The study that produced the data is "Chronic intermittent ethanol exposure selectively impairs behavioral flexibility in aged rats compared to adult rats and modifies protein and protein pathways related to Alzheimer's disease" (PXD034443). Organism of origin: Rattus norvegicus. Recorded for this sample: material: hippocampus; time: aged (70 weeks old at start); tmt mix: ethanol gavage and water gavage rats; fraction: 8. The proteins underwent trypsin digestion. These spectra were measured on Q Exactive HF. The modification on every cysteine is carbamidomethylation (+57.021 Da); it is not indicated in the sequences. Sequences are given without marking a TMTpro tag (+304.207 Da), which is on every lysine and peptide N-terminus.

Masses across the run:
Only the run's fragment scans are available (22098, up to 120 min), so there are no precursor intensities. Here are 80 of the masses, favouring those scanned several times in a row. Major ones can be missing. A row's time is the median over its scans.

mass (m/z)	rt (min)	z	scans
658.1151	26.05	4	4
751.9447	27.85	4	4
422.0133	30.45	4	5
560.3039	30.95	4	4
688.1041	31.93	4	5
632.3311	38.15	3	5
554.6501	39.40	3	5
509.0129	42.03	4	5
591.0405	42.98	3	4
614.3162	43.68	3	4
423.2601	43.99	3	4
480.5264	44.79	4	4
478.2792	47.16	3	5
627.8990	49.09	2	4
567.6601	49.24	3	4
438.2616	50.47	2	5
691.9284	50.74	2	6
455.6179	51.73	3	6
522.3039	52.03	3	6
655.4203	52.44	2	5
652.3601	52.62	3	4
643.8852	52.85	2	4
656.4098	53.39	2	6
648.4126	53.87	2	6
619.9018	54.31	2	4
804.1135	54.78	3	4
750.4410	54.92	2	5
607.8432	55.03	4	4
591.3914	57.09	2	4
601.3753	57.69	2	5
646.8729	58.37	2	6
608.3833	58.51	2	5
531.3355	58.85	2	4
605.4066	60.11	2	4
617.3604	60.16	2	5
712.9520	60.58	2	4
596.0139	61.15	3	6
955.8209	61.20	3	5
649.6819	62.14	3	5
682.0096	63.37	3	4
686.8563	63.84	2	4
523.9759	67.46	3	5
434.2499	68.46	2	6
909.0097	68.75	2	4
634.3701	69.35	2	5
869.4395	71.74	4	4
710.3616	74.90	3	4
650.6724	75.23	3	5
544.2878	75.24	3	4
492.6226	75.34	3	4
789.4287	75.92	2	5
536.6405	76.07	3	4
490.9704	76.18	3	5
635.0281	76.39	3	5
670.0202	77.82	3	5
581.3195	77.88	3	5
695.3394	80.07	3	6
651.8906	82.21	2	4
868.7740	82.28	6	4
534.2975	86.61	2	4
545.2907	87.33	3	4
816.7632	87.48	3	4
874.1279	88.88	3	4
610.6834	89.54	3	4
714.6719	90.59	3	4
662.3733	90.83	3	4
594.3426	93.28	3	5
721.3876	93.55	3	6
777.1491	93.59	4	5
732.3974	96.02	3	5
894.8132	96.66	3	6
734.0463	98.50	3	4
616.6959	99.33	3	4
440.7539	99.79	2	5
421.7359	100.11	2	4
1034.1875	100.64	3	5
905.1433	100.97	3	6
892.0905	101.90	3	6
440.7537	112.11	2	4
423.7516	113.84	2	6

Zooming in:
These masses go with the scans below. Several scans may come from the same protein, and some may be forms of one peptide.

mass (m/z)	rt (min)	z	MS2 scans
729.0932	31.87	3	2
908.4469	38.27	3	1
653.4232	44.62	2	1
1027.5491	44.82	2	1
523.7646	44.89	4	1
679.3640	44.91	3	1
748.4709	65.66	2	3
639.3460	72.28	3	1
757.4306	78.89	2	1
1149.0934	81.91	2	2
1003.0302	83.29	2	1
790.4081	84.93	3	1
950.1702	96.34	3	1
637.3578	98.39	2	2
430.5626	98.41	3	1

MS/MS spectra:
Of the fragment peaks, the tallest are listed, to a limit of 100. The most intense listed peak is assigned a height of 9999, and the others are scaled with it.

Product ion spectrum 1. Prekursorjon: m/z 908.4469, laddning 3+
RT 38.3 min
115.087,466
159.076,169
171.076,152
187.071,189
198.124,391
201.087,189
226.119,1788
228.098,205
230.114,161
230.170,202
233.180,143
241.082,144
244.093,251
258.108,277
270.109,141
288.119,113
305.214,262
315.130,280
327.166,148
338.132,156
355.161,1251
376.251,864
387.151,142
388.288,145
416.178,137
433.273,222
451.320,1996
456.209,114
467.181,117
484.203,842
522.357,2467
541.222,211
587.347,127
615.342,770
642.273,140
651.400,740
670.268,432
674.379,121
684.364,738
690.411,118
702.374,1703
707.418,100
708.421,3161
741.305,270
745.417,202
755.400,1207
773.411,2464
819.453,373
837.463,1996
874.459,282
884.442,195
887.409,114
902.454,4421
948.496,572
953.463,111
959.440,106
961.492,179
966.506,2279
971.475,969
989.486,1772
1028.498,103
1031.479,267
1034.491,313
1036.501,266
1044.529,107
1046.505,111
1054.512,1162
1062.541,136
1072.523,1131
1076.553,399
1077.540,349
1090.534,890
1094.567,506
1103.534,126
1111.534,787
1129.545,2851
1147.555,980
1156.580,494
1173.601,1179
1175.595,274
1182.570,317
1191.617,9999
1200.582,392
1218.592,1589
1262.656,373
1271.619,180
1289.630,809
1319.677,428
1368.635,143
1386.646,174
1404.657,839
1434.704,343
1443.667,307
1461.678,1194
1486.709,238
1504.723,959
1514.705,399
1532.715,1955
Interpreted peaks: 451.320 is y1 +K; 522.357 is y2 +A; 651.400 is y3 +E; 708.421 is y4 +G; 837.463 is y5 +E; 966.506 is y6 +E; 1094.567 is y7 +Q; 1191.617 is y8 +P; 1262.656 is y9 +A; 1319.677 is y10 +G; 1434.704 is y11 +D; 376.251 is b1 +A; 433.273 is b2 +G; 615.342 is b4 +E(-18.01)A; 702.374 is b5 +S; 773.411 is b6 +A; 902.454 is b7 +E; 989.486 is b8 +S; 1090.534 is b9 +T; 1147.555 is b10 +G; 1218.592 is b11 +A; 1289.630 is b12 +A; 1404.657 is b13 +D; 1461.678 is b14 +G; 1532.715 is b15 +A; 690.411 is y4-H2O; 819.453 is y5-H2O; 948.496 is y6-H2O; 1076.553 is y7-H2O; 1077.540 is y7-NH3; 1173.601 is y8-H2O; 684.364 is b5-H2O; 755.400 is b6-H2O; 884.442 is b7-H2O; 971.475 is b8-H2O; 1072.523 is b9-H2O; 1129.545 is b10-H2O; 1200.582 is b11-H2O; 1271.619 is b12-H2O; 1386.646 is b13-H2O; 1443.667 is b14-H2O; 1514.705 is b15-H2O; 587.347 is a4; 674.379 is a5; 745.417 is a6; 874.459 is a7; 961.492 is a8; 1062.541 is a9; 1504.723 is a15; 159.076 is internal-AS; 187.071 is internal-AD; 198.124 is internal-PQ-CO; 201.087 is internal-AE; 226.119 is internal-PQ; 230.114 is internal-ASA; 244.093 is internal-ADG; 258.108 is internal-QE; 270.109 is internal-E(-18.01)AS; 288.119 is internal-SAE; 315.130 is internal-GAAD; 355.161 is internal-PQE; 387.151 is internal-QEE; 484.203 is internal-PQEE; 541.222 is internal-PQEEG; 670.268 is internal-PQEEGE; 305.214 is intact tag
Best candidate: AGE(-18.01)ASAESTGAADGAPQEEGEAK
ID confidence: 85%
Close rivals: none of these (prob. 15%)
Protein: Brain acid soluble protein 1 (Basp1, Q05175)

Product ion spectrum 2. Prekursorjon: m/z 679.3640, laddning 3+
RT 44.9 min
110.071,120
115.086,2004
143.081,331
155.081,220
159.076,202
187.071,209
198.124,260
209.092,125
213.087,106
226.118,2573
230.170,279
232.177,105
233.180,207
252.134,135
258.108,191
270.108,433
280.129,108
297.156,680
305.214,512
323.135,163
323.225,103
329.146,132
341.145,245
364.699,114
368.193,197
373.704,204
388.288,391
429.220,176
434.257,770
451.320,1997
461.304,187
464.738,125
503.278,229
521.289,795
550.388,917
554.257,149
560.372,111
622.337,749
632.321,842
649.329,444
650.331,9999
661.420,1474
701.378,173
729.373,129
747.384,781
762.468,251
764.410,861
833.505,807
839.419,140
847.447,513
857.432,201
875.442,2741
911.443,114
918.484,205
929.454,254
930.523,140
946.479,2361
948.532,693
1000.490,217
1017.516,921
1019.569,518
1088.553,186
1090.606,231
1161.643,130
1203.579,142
Interpreted peaks: 451.320 is y1 +K; 550.388 is y2 +V; 661.420 is y3 +E(-18.01); 762.468 is y4 +T; 833.505 is y5 +A; 948.532 is y6 +D; 1019.569 is y7 +A; 1090.606 is y8 +A; 1161.643 is y9 +A; 434.257 is b1 +E; 521.289 is b2 +S; 650.331 is b3 +E; 747.384 is b4 +P; 875.442 is b5 +Q; 946.479 is b6 +A; 1017.516 is b7 +A; 1088.553 is b8 +A; 1203.579 is b9 +D; 930.523 is y6-H2O; 503.278 is b2-H2O; 632.321 is b3-H2O; 729.373 is b4-H2O; 857.432 is b5-H2O; 929.454 is b6-NH3; 1000.490 is b7-NH3; 622.337 is a3; 847.447 is a5; 918.484 is a6; 115.086 is internal-AA-CO; 143.081 is internal-AA; 159.076 is internal-AD-CO; 187.071 is internal-AD; 198.124 is internal-PQ-CO; 213.087 is internal-TE(-18.01); 226.118 is internal-PQ; 258.108 is internal-AAD; 297.156 is internal-PQA; 329.146 is internal-AAAD; 368.193 is internal-PQAA; 554.257 is internal-PQAAAD; 305.214 is intact tag
Best candidate: ESEPQAAADATE(-18.01)VK
ID confidence: 70%
Close rivals: ESEPQAAADAT(-18.01)EVK (prob. 20%)
Too few site-determining ions to place the modification firmly.
Protein: Brain acid soluble protein 1 (Basp1, Q05175)

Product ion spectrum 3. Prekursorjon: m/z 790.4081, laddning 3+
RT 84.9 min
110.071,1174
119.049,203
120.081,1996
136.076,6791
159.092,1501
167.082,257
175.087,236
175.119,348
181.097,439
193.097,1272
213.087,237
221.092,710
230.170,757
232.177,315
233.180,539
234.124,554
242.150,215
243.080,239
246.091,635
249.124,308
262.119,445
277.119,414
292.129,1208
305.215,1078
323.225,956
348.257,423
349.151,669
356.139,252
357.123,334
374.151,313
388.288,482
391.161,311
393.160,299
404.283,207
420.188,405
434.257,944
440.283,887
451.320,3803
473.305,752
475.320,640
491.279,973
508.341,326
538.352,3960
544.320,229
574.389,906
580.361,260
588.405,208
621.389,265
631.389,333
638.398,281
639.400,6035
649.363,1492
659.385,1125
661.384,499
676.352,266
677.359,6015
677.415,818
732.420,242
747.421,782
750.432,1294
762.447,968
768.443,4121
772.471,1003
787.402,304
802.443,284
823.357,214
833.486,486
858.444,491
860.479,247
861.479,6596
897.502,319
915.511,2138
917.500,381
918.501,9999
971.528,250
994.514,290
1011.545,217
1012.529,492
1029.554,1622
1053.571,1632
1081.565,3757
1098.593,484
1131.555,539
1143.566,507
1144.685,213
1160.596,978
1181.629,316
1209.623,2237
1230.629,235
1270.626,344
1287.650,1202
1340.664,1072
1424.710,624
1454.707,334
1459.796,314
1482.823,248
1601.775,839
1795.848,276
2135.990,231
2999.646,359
Interpreted peaks: 451.320 is y1 +K; 538.352 is y2 +S; 639.400 is y3 +T; 768.443 is y4 +E; 915.511 is y5 +F; 1029.554 is y6 +N; 1160.596 is y7 +M; 434.257 is b1 +E; 491.279 is b2 +G; 677.359 is b3 +W; 861.479 is b5 +LA; 918.501 is b6 +G; 1081.565 is b7 +Y; 1209.623 is b8 +Q; 1340.664 is b9 +M; 1454.707 is b10 +N; 1601.775 is b11 +F; 621.389 is y3-H2O; 750.432 is y4-H2O; 897.502 is y5-H2O; 1011.545 is y6-H2O; 1012.529 is y6-NH3; 1143.566 is y7-NH3; 649.363 is a3; 833.486 is a5; 1053.571 is a7; 1181.629 is a8; 193.097 is internal-GY-CO; 221.092 is internal-GY; 234.124 is internal-NF-CO; 242.150 is internal-LAG; 246.091 is internal-MN; 249.124 is internal-FE-CO; 262.119 is internal-NF; 277.119 is internal-FE; 292.129 is internal-YQ; 349.151 is internal-GYQ; 374.151 is internal-QMN; 391.161 is internal-NFE; 393.160 is internal-MNF; 420.188 is internal-AGYQ; 120.081 is imm(F); 136.076 is imm(Y); 159.092 is imm(W); 305.215 is intact tag
Best candidate: EGWLAGYQMNFETSK
ID confidence: 99%
Close rivals: none close
Protein: Non-selective voltage-gated ion channel VDAC1 (Vdac1, Q9Z2L0)

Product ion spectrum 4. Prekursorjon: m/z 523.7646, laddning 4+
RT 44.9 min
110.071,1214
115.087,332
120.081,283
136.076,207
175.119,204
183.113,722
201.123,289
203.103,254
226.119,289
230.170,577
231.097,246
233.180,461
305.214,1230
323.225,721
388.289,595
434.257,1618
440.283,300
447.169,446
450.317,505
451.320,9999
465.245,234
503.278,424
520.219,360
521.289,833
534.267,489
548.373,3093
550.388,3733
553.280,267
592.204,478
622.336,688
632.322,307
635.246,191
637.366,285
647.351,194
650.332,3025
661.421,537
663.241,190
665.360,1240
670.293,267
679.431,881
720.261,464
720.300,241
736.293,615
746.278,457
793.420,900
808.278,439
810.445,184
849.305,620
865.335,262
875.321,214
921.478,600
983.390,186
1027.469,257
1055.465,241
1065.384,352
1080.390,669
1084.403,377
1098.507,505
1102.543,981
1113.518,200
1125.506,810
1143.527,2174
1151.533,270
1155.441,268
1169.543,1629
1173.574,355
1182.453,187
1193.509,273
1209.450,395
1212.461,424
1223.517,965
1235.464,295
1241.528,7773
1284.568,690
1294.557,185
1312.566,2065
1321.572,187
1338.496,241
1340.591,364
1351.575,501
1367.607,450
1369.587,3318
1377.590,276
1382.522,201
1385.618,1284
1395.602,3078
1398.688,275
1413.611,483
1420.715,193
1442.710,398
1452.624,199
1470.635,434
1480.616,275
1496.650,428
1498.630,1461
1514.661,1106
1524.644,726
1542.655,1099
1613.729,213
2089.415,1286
Interpreted peaks: no ion series assigned
Best candidate: unassigned

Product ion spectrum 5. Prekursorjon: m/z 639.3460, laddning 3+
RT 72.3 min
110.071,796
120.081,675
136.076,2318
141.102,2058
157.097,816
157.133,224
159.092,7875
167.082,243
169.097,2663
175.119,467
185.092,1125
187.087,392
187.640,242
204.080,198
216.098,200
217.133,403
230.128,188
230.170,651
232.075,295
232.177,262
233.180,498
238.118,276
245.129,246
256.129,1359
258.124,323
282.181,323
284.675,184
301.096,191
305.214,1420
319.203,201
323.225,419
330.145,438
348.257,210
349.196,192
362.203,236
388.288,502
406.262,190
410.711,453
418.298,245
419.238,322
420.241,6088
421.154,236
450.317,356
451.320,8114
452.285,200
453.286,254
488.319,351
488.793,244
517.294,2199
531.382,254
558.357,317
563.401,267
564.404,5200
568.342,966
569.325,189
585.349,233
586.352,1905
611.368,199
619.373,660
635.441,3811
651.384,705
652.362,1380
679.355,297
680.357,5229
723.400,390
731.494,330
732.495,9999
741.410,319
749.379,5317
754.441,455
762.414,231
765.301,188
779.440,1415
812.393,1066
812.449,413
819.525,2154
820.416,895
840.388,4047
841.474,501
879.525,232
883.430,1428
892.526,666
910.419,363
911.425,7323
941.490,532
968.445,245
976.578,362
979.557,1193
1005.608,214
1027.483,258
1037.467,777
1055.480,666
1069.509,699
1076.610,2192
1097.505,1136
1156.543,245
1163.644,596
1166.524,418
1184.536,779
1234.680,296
Interpreted peaks: 451.320 is y1 +K; 564.404 is y2 +I; 635.441 is y3 +A; 732.495 is y4 +P; 819.525 is y5 +S; 1005.608 is y6 +W; 420.241 is b1 +D; 517.294 is b2 +P; 680.357 is b3 +Y; 840.388 is b4 +C; 911.425 is b5 +A; 1097.505 is b6 +W; 1184.536 is b7 +S; 1166.524 is b7-H2O; 652.362 is a3; 812.393 is a4; 883.430 is a5; 1069.509 is a6; 1156.543 is a7; 141.102 is internal-PA-CO; 157.097 is internal-SP-CO; 167.082 is internal-SP-H2O; 169.097 is internal-PA; 185.092 is internal-SP; 204.080 is internal-CA-CO; 230.128 is internal-AW-CO; 232.075 is internal-CA; 238.118 is internal-SPA-H2O; 256.129 is internal-SPA; 258.124 is internal-AW; 282.181 is internal-PAI; 421.154 is internal-PYC; 765.301 is internal-PYCAWS; 136.076 is imm(Y); 159.092 is imm(W); 305.214 is intact tag
Best candidate: DPYCAWSPAIK
ID confidence: 99%
Close rivals: none close
Protein: Semaphorin-4D (Sema4d, A0A8I6G5Q1)

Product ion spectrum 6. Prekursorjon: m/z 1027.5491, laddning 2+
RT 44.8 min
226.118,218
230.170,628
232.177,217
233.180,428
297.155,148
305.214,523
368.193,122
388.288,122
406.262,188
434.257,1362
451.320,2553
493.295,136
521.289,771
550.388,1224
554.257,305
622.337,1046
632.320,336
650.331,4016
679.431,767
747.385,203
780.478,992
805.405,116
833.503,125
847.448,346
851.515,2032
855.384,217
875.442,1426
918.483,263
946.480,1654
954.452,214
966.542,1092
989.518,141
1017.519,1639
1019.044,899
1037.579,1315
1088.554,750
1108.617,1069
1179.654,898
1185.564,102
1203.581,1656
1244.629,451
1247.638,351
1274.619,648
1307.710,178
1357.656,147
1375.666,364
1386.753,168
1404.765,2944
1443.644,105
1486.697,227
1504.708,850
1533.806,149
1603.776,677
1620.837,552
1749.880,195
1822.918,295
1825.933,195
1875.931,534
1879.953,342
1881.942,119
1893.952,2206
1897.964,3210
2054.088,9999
Interpreted peaks: 451.320 is y1 +K; 550.388 is y2 +V; 679.431 is y3 +E; 780.478 is y4 +T; 851.515 is y5 +A; 966.542 is y6 +D; 1037.579 is y7 +A; 1108.617 is y8 +A; 1179.654 is y9 +A; 1307.710 is y10 +Q; 1404.765 is y11 +P; 1533.806 is y12 +E; 1620.837 is y13 +S; 434.257 is b1 +E; 521.289 is b2 +S; 650.331 is b3 +E; 747.385 is b4 +P; 875.442 is b5 +Q; 946.480 is b6 +A; 1017.519 is b7 +A; 1088.554 is b8 +A; 1203.581 is b9 +D; 1274.619 is b10 +A; 1375.666 is b11 +T; 1504.708 is b12 +E; 1603.776 is b13 +V; 833.503 is y5-H2O; 1386.753 is y11-H2O; 632.320 is b3-H2O; 1185.564 is b9-H2O; 1357.656 is b11-H2O; 1486.697 is b12-H2O; 406.262 is a1; 493.295 is a2; 622.337 is a3; 847.448 is a5; 918.483 is a6; 989.518 is a7; 1019.044 is prec-NH3²⁺; 2054.088 is prec; 226.118 is internal-PQ; 297.155 is internal-PQA; 368.193 is internal-PQAA; 554.257 is internal-PQAAAD; 305.214 is intact tag
Best candidate: ESEPQAAADATEVK
ID confidence: 99%
Close rivals: none close
Protein: Brain acid soluble protein 1 (Basp1, Q05175)

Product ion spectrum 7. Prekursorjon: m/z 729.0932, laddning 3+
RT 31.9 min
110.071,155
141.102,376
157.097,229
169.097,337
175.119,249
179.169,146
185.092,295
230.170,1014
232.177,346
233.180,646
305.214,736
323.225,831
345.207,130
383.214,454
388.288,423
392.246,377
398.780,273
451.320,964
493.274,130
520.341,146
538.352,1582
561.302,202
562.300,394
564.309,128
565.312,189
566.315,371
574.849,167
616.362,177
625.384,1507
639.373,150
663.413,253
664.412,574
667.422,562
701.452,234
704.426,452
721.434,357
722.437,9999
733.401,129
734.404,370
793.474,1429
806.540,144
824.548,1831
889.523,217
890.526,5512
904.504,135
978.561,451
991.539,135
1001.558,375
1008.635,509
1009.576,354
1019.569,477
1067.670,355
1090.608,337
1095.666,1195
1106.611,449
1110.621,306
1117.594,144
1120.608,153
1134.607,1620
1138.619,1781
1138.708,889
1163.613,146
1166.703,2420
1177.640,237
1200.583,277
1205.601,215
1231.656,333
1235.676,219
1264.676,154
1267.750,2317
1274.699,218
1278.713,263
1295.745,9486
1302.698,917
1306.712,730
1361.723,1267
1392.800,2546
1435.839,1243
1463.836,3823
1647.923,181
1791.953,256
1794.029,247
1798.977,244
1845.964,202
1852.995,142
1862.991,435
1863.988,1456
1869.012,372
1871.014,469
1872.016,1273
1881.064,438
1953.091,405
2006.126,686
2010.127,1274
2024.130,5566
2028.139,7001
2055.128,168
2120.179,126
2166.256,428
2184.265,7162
Interpreted peaks: 451.320 is y1 +K; 538.352 is y2 +S; 625.384 is y3 +S; 722.437 is y4 +P; 793.474 is y5 +A; 890.526 is y6 +P; 1019.569 is y7 +E; 1090.608 is y8 +A; 1177.640 is y9 +S; 1264.676 is y10 +S; 1361.723 is y11 +P; 1794.029 is y12 +K; 392.246 is b1 +S; 824.548 is b2 +K; 1008.635 is b4 +PS; 1095.666 is b5 +S; 1166.703 is b6 +A; 1295.745 is b7 +E; 1392.800 is b8 +P; 1463.836 is b9 +A; 1647.923 is b11 +PS; 520.341 is y2-H2O; 704.426 is y4-H2O; 1001.558 is y7-H2O; 806.540 is b2-H2O; 574.849 is b6-H2O²⁺; 1278.713 is b7-NH3; 639.373 is b7-H2O²⁺; 1067.670 is a5; 1138.708 is a6; 1267.750 is a7; 1435.839 is a9; 141.102 is internal-PA-CO; 157.097 is internal-PS-CO; 169.097 is internal-PA; 185.092 is internal-PS; 305.214 is intact tag
Best candidate: SKPSSAEPAPSSK
ID confidence: 99%
Close rivals: none close
Protein: a variant or close relative of Brain acid soluble protein 1 (Basp1, Q05175)

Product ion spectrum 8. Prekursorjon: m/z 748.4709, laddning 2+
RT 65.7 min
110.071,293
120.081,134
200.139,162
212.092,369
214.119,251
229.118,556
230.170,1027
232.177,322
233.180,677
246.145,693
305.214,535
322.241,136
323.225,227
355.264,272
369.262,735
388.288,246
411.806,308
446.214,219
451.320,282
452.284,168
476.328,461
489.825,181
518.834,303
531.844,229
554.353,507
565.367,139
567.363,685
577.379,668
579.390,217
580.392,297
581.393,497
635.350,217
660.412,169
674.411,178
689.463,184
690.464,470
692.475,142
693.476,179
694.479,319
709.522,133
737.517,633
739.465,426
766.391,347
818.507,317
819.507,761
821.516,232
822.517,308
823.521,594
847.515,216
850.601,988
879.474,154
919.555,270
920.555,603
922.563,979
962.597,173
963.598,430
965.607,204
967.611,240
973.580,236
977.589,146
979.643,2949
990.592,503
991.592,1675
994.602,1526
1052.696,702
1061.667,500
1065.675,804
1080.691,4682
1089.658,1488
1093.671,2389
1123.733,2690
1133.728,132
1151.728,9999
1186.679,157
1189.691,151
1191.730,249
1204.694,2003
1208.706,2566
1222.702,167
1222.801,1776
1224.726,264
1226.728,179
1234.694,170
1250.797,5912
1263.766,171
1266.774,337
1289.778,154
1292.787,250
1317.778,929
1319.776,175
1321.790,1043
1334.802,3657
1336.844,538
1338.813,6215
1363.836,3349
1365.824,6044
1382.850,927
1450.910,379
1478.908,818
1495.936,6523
Interpreted peaks: 246.145 is y2 +NL; 737.517 is b1 +K; 850.601 is b2 +L; 979.643 is b3 +E; 1080.691 is b4 +T; 1151.728 is b5 +A; 1250.797 is b6 +V; 229.118 is y2-NH3; 531.844 is b4-H2O²⁺; 1133.728 is b5-H2O; 567.363 is b5-H2O²⁺; 674.411 is b7-NH3²⁺; 709.522 is a1; 1052.696 is a4; 1123.733 is a5; 1222.801 is a6; 739.465 is prec-H2O²⁺; 1495.936 is prec; 305.214 is intact tag
Best candidate: KLETAVNL
ID confidence: 95%
Close rivals: none close
Protein: Non-selective voltage-gated ion channel VDAC1 (Vdac1, Q9Z2L0)

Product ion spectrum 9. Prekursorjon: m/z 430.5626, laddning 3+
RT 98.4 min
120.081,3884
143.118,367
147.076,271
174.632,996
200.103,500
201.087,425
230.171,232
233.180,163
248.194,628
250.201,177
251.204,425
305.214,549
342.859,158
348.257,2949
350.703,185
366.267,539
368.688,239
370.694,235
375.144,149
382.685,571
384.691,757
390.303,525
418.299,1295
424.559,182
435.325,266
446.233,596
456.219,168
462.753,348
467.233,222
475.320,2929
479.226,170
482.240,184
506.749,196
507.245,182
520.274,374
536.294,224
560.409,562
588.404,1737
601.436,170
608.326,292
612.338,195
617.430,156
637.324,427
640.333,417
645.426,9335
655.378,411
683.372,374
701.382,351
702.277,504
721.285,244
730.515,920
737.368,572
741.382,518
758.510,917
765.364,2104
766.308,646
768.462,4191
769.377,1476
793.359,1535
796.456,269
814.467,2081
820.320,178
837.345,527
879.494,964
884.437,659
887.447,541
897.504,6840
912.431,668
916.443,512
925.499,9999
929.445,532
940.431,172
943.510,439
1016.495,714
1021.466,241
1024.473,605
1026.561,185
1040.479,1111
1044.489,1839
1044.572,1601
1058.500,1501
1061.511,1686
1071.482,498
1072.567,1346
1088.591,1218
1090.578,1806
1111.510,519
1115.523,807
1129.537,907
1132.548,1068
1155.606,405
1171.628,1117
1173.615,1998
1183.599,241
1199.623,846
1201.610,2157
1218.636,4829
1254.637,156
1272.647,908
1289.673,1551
Interpreted peaks: 702.277 is y6; 418.299 is b1 +L; 475.320 is b2 +G; 588.404 is b3 +L; 645.426 is b4 +G; 758.510 is b5 +L; 925.499 is b6 +E(+37.95); 1072.567 is b7 +F; 200.103 is y2-H2O; 201.087 is y2-NH3; 1183.599 is b8-NH3; 390.303 is a1; 560.409 is a3; 617.430 is a4; 730.515 is a5; 897.504 is a6; 1044.572 is a7; 424.559 is prec-H2O³⁺; 1289.673 is prec; 120.081 is imm(F); 305.214 is intact tag
Best candidate: LGLGLEFQA + a calcium ion in place of two protons (+37.947 Da) (site open)
ID confidence: 90%
Close rivals: none close
Protein: Non-selective voltage-gated ion channel VDAC1 (Vdac1, Q9Z2L0)

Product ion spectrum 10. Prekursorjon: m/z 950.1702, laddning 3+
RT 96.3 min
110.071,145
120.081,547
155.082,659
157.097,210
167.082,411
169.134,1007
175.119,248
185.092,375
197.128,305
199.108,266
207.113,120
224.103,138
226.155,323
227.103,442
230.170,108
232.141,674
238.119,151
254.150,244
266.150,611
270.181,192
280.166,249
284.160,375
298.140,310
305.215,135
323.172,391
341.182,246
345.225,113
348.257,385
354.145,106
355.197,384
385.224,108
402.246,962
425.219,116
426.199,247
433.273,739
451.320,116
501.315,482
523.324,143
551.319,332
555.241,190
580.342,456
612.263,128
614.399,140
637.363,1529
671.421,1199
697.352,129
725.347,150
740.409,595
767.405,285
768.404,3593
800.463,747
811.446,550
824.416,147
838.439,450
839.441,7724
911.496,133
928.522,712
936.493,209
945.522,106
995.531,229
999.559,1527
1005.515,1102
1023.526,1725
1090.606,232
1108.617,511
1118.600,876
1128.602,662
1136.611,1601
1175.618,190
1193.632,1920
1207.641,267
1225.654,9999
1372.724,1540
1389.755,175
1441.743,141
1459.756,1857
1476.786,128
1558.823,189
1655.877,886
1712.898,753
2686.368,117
Interpreted peaks: 175.119 is y1 +R; 232.141 is y2 +G; 345.225 is y3 +I; 402.246 is y4 +G; 501.315 is y5 +V; 614.399 is y6 +L; 671.421 is y7 +G; 800.463 is y8 +E; 928.522 is y9 +Q; 999.559 is y10 +A; 1128.602 is y11 +E; 1225.654 is y12 +P; 1372.724 is y13 +F; 1459.756 is y14 +S; 1558.823 is y15 +V; 1655.877 is y16 +P; 1712.898 is y17 +G; 433.273 is b1 +Q; 580.342 is b2 +F; 637.363 is b3 +G; 768.404 is b4 +M; 839.441 is b5 +A; 936.493 is b6 +P; 1023.526 is b7 +S; 1136.611 is b8 +I; 1193.632 is b9 +G; 1389.755 is b11 +PV; 1476.786 is b12 +S; 385.224 is y4-NH3; 911.496 is y9-NH3; 1207.641 is y12-H2O; 1441.743 is y14-H2O; 1005.515 is b7-H2O; 1118.600 is b8-H2O; 1175.618 is b9-H2O; 740.409 is a4; 811.446 is a5; 995.531 is a7; 1108.617 is a8; 155.082 is internal-GP; 157.097 is internal-VG; 167.082 is internal-PS-H2O; 169.134 is internal-PV-CO; 185.092 is internal-PS; 197.128 is internal-PV; 199.108 is internal-PE-CO; 227.103 is internal-PE; 254.150 is internal-GPV; 266.150 is internal-PVS-H2O; 270.181 is internal-GLV; 284.160 is internal-PVS; 298.140 is internal-PEA; 341.182 is internal-GPVS; 355.197 is internal-PSIG; 426.199 is internal-PEAQ; 551.319 is internal-PSIGPV; 555.241 is internal-PEAQE; 612.263 is internal-PEAQEG; 120.081 is imm(F); 305.215 is intact tag
Best candidate: QFGMAPSIGPVSFPEAQEGLVGIGR
ID confidence: 99%
Close rivals: none close
Protein: Mitochondrial inner membrane m-AAA protease component paraplegin (Spg7, Q7TT47)

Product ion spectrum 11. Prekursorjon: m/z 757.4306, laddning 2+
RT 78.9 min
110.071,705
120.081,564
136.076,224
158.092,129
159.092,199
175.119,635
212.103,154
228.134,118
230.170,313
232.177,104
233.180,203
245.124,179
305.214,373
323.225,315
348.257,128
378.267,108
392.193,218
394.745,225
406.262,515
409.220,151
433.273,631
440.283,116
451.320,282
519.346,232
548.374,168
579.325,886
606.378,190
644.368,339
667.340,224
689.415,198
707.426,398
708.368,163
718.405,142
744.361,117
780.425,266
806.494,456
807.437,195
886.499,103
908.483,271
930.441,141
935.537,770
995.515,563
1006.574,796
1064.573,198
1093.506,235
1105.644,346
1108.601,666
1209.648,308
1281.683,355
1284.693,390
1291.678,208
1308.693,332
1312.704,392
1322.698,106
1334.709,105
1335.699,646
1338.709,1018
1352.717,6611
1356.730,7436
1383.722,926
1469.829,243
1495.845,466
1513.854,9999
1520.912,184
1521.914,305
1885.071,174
Interpreted peaks: 175.119 is y1 +R; 409.220 is y3 +FS; 579.325 is y5 +AV; 708.368 is y6 +E; 807.437 is y7 +V; 908.483 is y8 +T; 995.515 is y9 +S; 1108.601 is y10 +L; 406.262 is b1 +T; 519.346 is b2 +L; 606.378 is b3 +S; 707.426 is b4 +T; 806.494 is b5 +V; 935.537 is b6 +E; 1006.574 is b7 +A; 1105.644 is b8 +V; 158.092 is y1-NH3; 245.124 is y2-NH3; 392.193 is y3-NH3; 689.415 is b4-H2O; 378.267 is a1; 1513.854 is prec; 120.081 is imm(F); 305.214 is intact tag
Best candidate: TLSTVEAVFSR
ID confidence: 99%
Close rivals: none close
Protein: Semaphorin-4D (Sema4d, A0A8I6G5Q1)

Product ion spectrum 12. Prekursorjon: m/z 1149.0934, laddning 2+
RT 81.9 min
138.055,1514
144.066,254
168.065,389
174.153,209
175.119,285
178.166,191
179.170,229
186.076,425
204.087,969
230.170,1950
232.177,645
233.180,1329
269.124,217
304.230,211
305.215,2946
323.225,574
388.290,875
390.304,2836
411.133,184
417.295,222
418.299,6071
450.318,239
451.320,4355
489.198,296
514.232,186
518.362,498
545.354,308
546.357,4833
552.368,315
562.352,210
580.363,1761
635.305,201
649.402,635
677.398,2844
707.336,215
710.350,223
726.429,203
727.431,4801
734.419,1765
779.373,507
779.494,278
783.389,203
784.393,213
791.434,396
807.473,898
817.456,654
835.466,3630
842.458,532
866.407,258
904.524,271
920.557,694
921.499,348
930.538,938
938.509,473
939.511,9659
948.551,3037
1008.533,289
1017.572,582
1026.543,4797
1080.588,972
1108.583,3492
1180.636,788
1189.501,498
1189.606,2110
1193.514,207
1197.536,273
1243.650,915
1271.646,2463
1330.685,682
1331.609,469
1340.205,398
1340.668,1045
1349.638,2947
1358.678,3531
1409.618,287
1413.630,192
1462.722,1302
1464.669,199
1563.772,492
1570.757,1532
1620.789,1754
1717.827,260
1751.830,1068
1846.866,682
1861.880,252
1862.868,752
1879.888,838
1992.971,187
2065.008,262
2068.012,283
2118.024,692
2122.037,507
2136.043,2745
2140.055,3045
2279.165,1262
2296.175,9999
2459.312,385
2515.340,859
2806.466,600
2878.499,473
Interpreted peaks: 451.320 is y1 +K; 580.363 is y2 +E; 727.431 is y3 +F; 842.458 is y4 +D; 939.511 is y5 +P; 1026.543 is y6 +S; 1189.606 is y7 +Y; 1349.638 is y8 +C; 1462.722 is y9 +L; 1563.772 is y10 +T; 1620.789 is y11 +G; 1751.830 is y12 +M; 1879.888 is y13 +Q; 418.299 is b1 +I; 546.357 is b2 +Q; 677.398 is b3 +M; 734.419 is b4 +G; 835.466 is b5 +T; 948.551 is b6 +L; 1108.583 is b7 +C; 1271.646 is b8 +Y; 1358.678 is b9 +S; 1570.757 is b11 +PD; 1717.827 is b12 +F; 1846.866 is b13 +E; 562.352 is y2-H2O; 921.499 is y5-H2O; 1008.533 is y6-H2O; 1861.880 is y13-H2O; 1862.868 is y13-NH3; 817.456 is b5-H2O; 930.538 is b6-H2O; 1340.668 is b9-H2O; 390.304 is a1; 518.362 is a2; 649.402 is a3; 807.473 is a5; 920.557 is a6; 1080.588 is a7; 1243.650 is a8; 1330.685 is a9; 411.133 is internal-CYS; 489.198 is internal-PDFE; 305.215 is intact tag
Best candidate: IQMGTLCYSPDFEK
ID confidence: 99%
Close rivals: none close
Protein: Glutathione S-transferase (Gstm6, F7F2N4)

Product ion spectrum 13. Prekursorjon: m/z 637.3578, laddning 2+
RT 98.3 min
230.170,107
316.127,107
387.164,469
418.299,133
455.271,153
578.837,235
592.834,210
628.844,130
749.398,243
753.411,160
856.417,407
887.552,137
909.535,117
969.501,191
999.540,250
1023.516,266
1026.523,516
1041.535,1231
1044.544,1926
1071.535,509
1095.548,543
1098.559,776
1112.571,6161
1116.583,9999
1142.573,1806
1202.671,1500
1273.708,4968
Interpreted peaks: 856.417 is y8; 418.299 is b1 +L; 909.535 is b6; 628.844 is prec-NH3²⁺; 1273.708 is prec
Best candidate: LGLGLEFQA with a sodium ion in place of a proton (+21.982 Da) (unlocalised)
ID confidence: 40%
Close rivals: none of these (prob. 60%)
Protein: Non-selective voltage-gated ion channel VDAC1 (Vdac1, Q9Z2L0), if the peptide is right

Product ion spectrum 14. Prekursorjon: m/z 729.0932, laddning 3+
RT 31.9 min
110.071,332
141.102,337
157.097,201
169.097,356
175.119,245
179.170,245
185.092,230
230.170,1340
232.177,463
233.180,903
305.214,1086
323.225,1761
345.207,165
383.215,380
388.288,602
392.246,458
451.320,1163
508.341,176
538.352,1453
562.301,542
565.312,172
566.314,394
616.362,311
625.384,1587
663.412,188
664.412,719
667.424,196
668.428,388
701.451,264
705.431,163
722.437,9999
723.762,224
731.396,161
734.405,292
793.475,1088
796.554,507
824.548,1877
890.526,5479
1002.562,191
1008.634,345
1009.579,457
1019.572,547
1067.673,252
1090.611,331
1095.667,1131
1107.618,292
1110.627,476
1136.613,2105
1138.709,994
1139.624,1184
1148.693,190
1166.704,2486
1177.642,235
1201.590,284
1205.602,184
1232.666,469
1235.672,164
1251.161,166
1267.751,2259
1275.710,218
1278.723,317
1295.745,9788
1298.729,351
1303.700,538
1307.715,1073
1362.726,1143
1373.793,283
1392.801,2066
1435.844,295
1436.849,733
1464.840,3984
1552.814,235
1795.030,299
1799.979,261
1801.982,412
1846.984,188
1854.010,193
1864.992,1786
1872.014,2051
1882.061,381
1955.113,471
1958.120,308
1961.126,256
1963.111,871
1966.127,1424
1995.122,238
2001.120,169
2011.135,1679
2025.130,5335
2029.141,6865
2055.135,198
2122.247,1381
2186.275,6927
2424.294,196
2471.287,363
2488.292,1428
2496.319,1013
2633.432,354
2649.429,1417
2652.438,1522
Same precursor as scan 7 and at about the same time. The peaks in common include that scan's y2, y3, y4, y5, y6, y7, y8 and y9.
Interpreted peaks: 451.320 is y1 +K; 538.352 is y2 +S; 625.384 is y3 +S; 722.437 is y4 +P; 793.475 is y5 +A; 890.526 is y6 +P; 1019.572 is y7 +E; 1090.611 is y8 +A; 1177.642 is y9 +S; 392.246 is b1 +S; 824.548 is b2 +K; 1008.634 is b4 +PS; 1095.667 is b5 +S; 1166.704 is b6 +A; 1295.745 is b7 +E; 1392.801 is b8 +P; 1148.693 is b6-H2O; 1278.723 is b7-NH3; 796.554 is a2; 1067.673 is a5; 1138.709 is a6; 1267.751 is a7; 305.214 is intact tag
Best candidate: SKPSSAEPAPSSK
ID confidence: 99%
Close rivals: none close
Protein: a variant or close relative of Brain acid soluble protein 1 (Basp1, Q05175)

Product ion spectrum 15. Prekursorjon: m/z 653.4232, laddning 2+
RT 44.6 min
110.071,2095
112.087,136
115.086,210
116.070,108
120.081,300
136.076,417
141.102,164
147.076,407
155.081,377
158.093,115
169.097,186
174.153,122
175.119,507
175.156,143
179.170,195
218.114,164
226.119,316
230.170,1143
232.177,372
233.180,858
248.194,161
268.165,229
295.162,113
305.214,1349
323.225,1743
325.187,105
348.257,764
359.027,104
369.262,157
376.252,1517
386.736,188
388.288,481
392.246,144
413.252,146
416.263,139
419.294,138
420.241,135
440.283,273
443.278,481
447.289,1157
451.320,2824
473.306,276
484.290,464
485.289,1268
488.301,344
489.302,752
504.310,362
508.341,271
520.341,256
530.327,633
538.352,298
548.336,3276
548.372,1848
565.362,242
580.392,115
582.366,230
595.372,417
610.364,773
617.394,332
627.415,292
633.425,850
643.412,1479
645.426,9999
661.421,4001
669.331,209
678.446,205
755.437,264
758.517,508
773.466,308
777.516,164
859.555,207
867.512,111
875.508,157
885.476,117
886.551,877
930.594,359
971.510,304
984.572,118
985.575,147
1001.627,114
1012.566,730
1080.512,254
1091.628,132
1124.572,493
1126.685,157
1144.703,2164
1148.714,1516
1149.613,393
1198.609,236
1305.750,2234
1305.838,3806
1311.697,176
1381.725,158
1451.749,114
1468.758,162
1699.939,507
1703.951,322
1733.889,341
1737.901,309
Interpreted peaks: 451.320 is y1 +K; 548.372 is y2 +P; 645.426 is y3 +P; 758.517 is y4 +L; 859.555 is y5 +T; 930.594 is y6 +A; 376.252 is b1 +A; 447.289 is b2 +A; 548.336 is b3 +T; 661.421 is b4 +L; 627.415 is y3-H2O; 530.327 is b3-H2O; 643.412 is b4-H2O; 348.257 is a1; 419.294 is a2; 520.341 is a3; 633.425 is a4; 1305.838 is prec; 305.214 is intact tag
Best candidate: AATLPPK
ID confidence: 99%
Close rivals: none close
Protein: Semaphorin-4D (Sema4d, A0A8I6G5Q1)

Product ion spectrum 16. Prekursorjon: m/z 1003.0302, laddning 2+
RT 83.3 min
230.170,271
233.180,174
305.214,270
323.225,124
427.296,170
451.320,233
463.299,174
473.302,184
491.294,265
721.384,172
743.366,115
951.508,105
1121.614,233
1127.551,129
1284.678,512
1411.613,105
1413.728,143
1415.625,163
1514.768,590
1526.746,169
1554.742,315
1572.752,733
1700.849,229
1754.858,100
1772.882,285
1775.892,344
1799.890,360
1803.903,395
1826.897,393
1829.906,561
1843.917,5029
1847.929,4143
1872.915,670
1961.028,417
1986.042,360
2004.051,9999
Interpreted peaks: 451.320 is y1 +K; 951.508 is y5; 1121.614 is y7 +GL; 1284.678 is y8 +Y; 1413.728 is y9 +E; 1514.768 is y10 +T; 491.294 is b1 +W; 721.384 is b3 +TE; 1554.742 is b10; 463.299 is a1; 1526.746 is a10; 305.214 is intact tag
Best candidate: WTEYGLTFTEK + a sodium ion in place of a proton (+21.982 Da) (site open)
ID confidence: 40%
Close rivals: none of these (prob. 60%)
Protein: Non-selective voltage-gated ion channel VDAC1 (Vdac1, Q9Z2L0), if the peptide is right

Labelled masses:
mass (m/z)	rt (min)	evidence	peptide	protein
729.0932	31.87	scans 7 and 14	SKPSSAEPAPSSK	a variant or close relative of Basp1
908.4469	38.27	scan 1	AGE(-18.01)ASAESTGAADGAPQEEGEAK	Basp1
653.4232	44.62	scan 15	AATLPPK	Sema4d
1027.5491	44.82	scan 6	ESEPQAAADATEVK	Basp1
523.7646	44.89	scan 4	not assigned	-
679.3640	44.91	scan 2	ESEPQAAADATE(-18.01)VK (site uncertain)	Basp1
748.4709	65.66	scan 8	KLETAVNL	Vdac1
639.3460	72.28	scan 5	DPYCAWSPAIK	Sema4d
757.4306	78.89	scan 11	TLSTVEAVFSR	Sema4d
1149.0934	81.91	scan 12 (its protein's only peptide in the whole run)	IQMGTLCYSPDFEK	Gstm6 (rests on one peptide)
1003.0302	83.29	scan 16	WTEYGLTFTEK with a sodium ion in place of a proton (+21.982 Da) (unlocalised) (only a guess)	Vdac1, if the peptide is right
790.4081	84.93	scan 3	EGWLAGYQMNFETSK	Vdac1
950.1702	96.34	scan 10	QFGMAPSIGPVSFPEAQEGLVGIGR	Spg7
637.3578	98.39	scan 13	LGLGLEFQA with a sodium ion in place of a proton (+21.982 Da); the site is not settled (only a guess)	Vdac1, if the peptide is right
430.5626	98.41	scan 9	LGLGLEFQA with a calcium ion in place of two protons (+37.947 Da) (unlocalised)	Vdac1

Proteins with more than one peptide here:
- Scans 1, 2, 6, 7 and 14: 3 peptides of Brain acid soluble protein 1 (Basp1, Q05175) or of its close relatives.
- Scans 3, 8 and 9: 3 peptides of Non-selective voltage-gated ion channel VDAC1 (Vdac1, Q9Z2L0). These scans cover residues 147-161, 201-208 and 275-283 of its 283 residues. Scans 13 and 16 may belong here too.
- Scans 5, 11 and 15: 3 peptides of Semaphorin-4D (Sema4d, A0A8I6G5Q1). These scans cover residues 329-339, 517-527 and 694-700 of its 862 residues.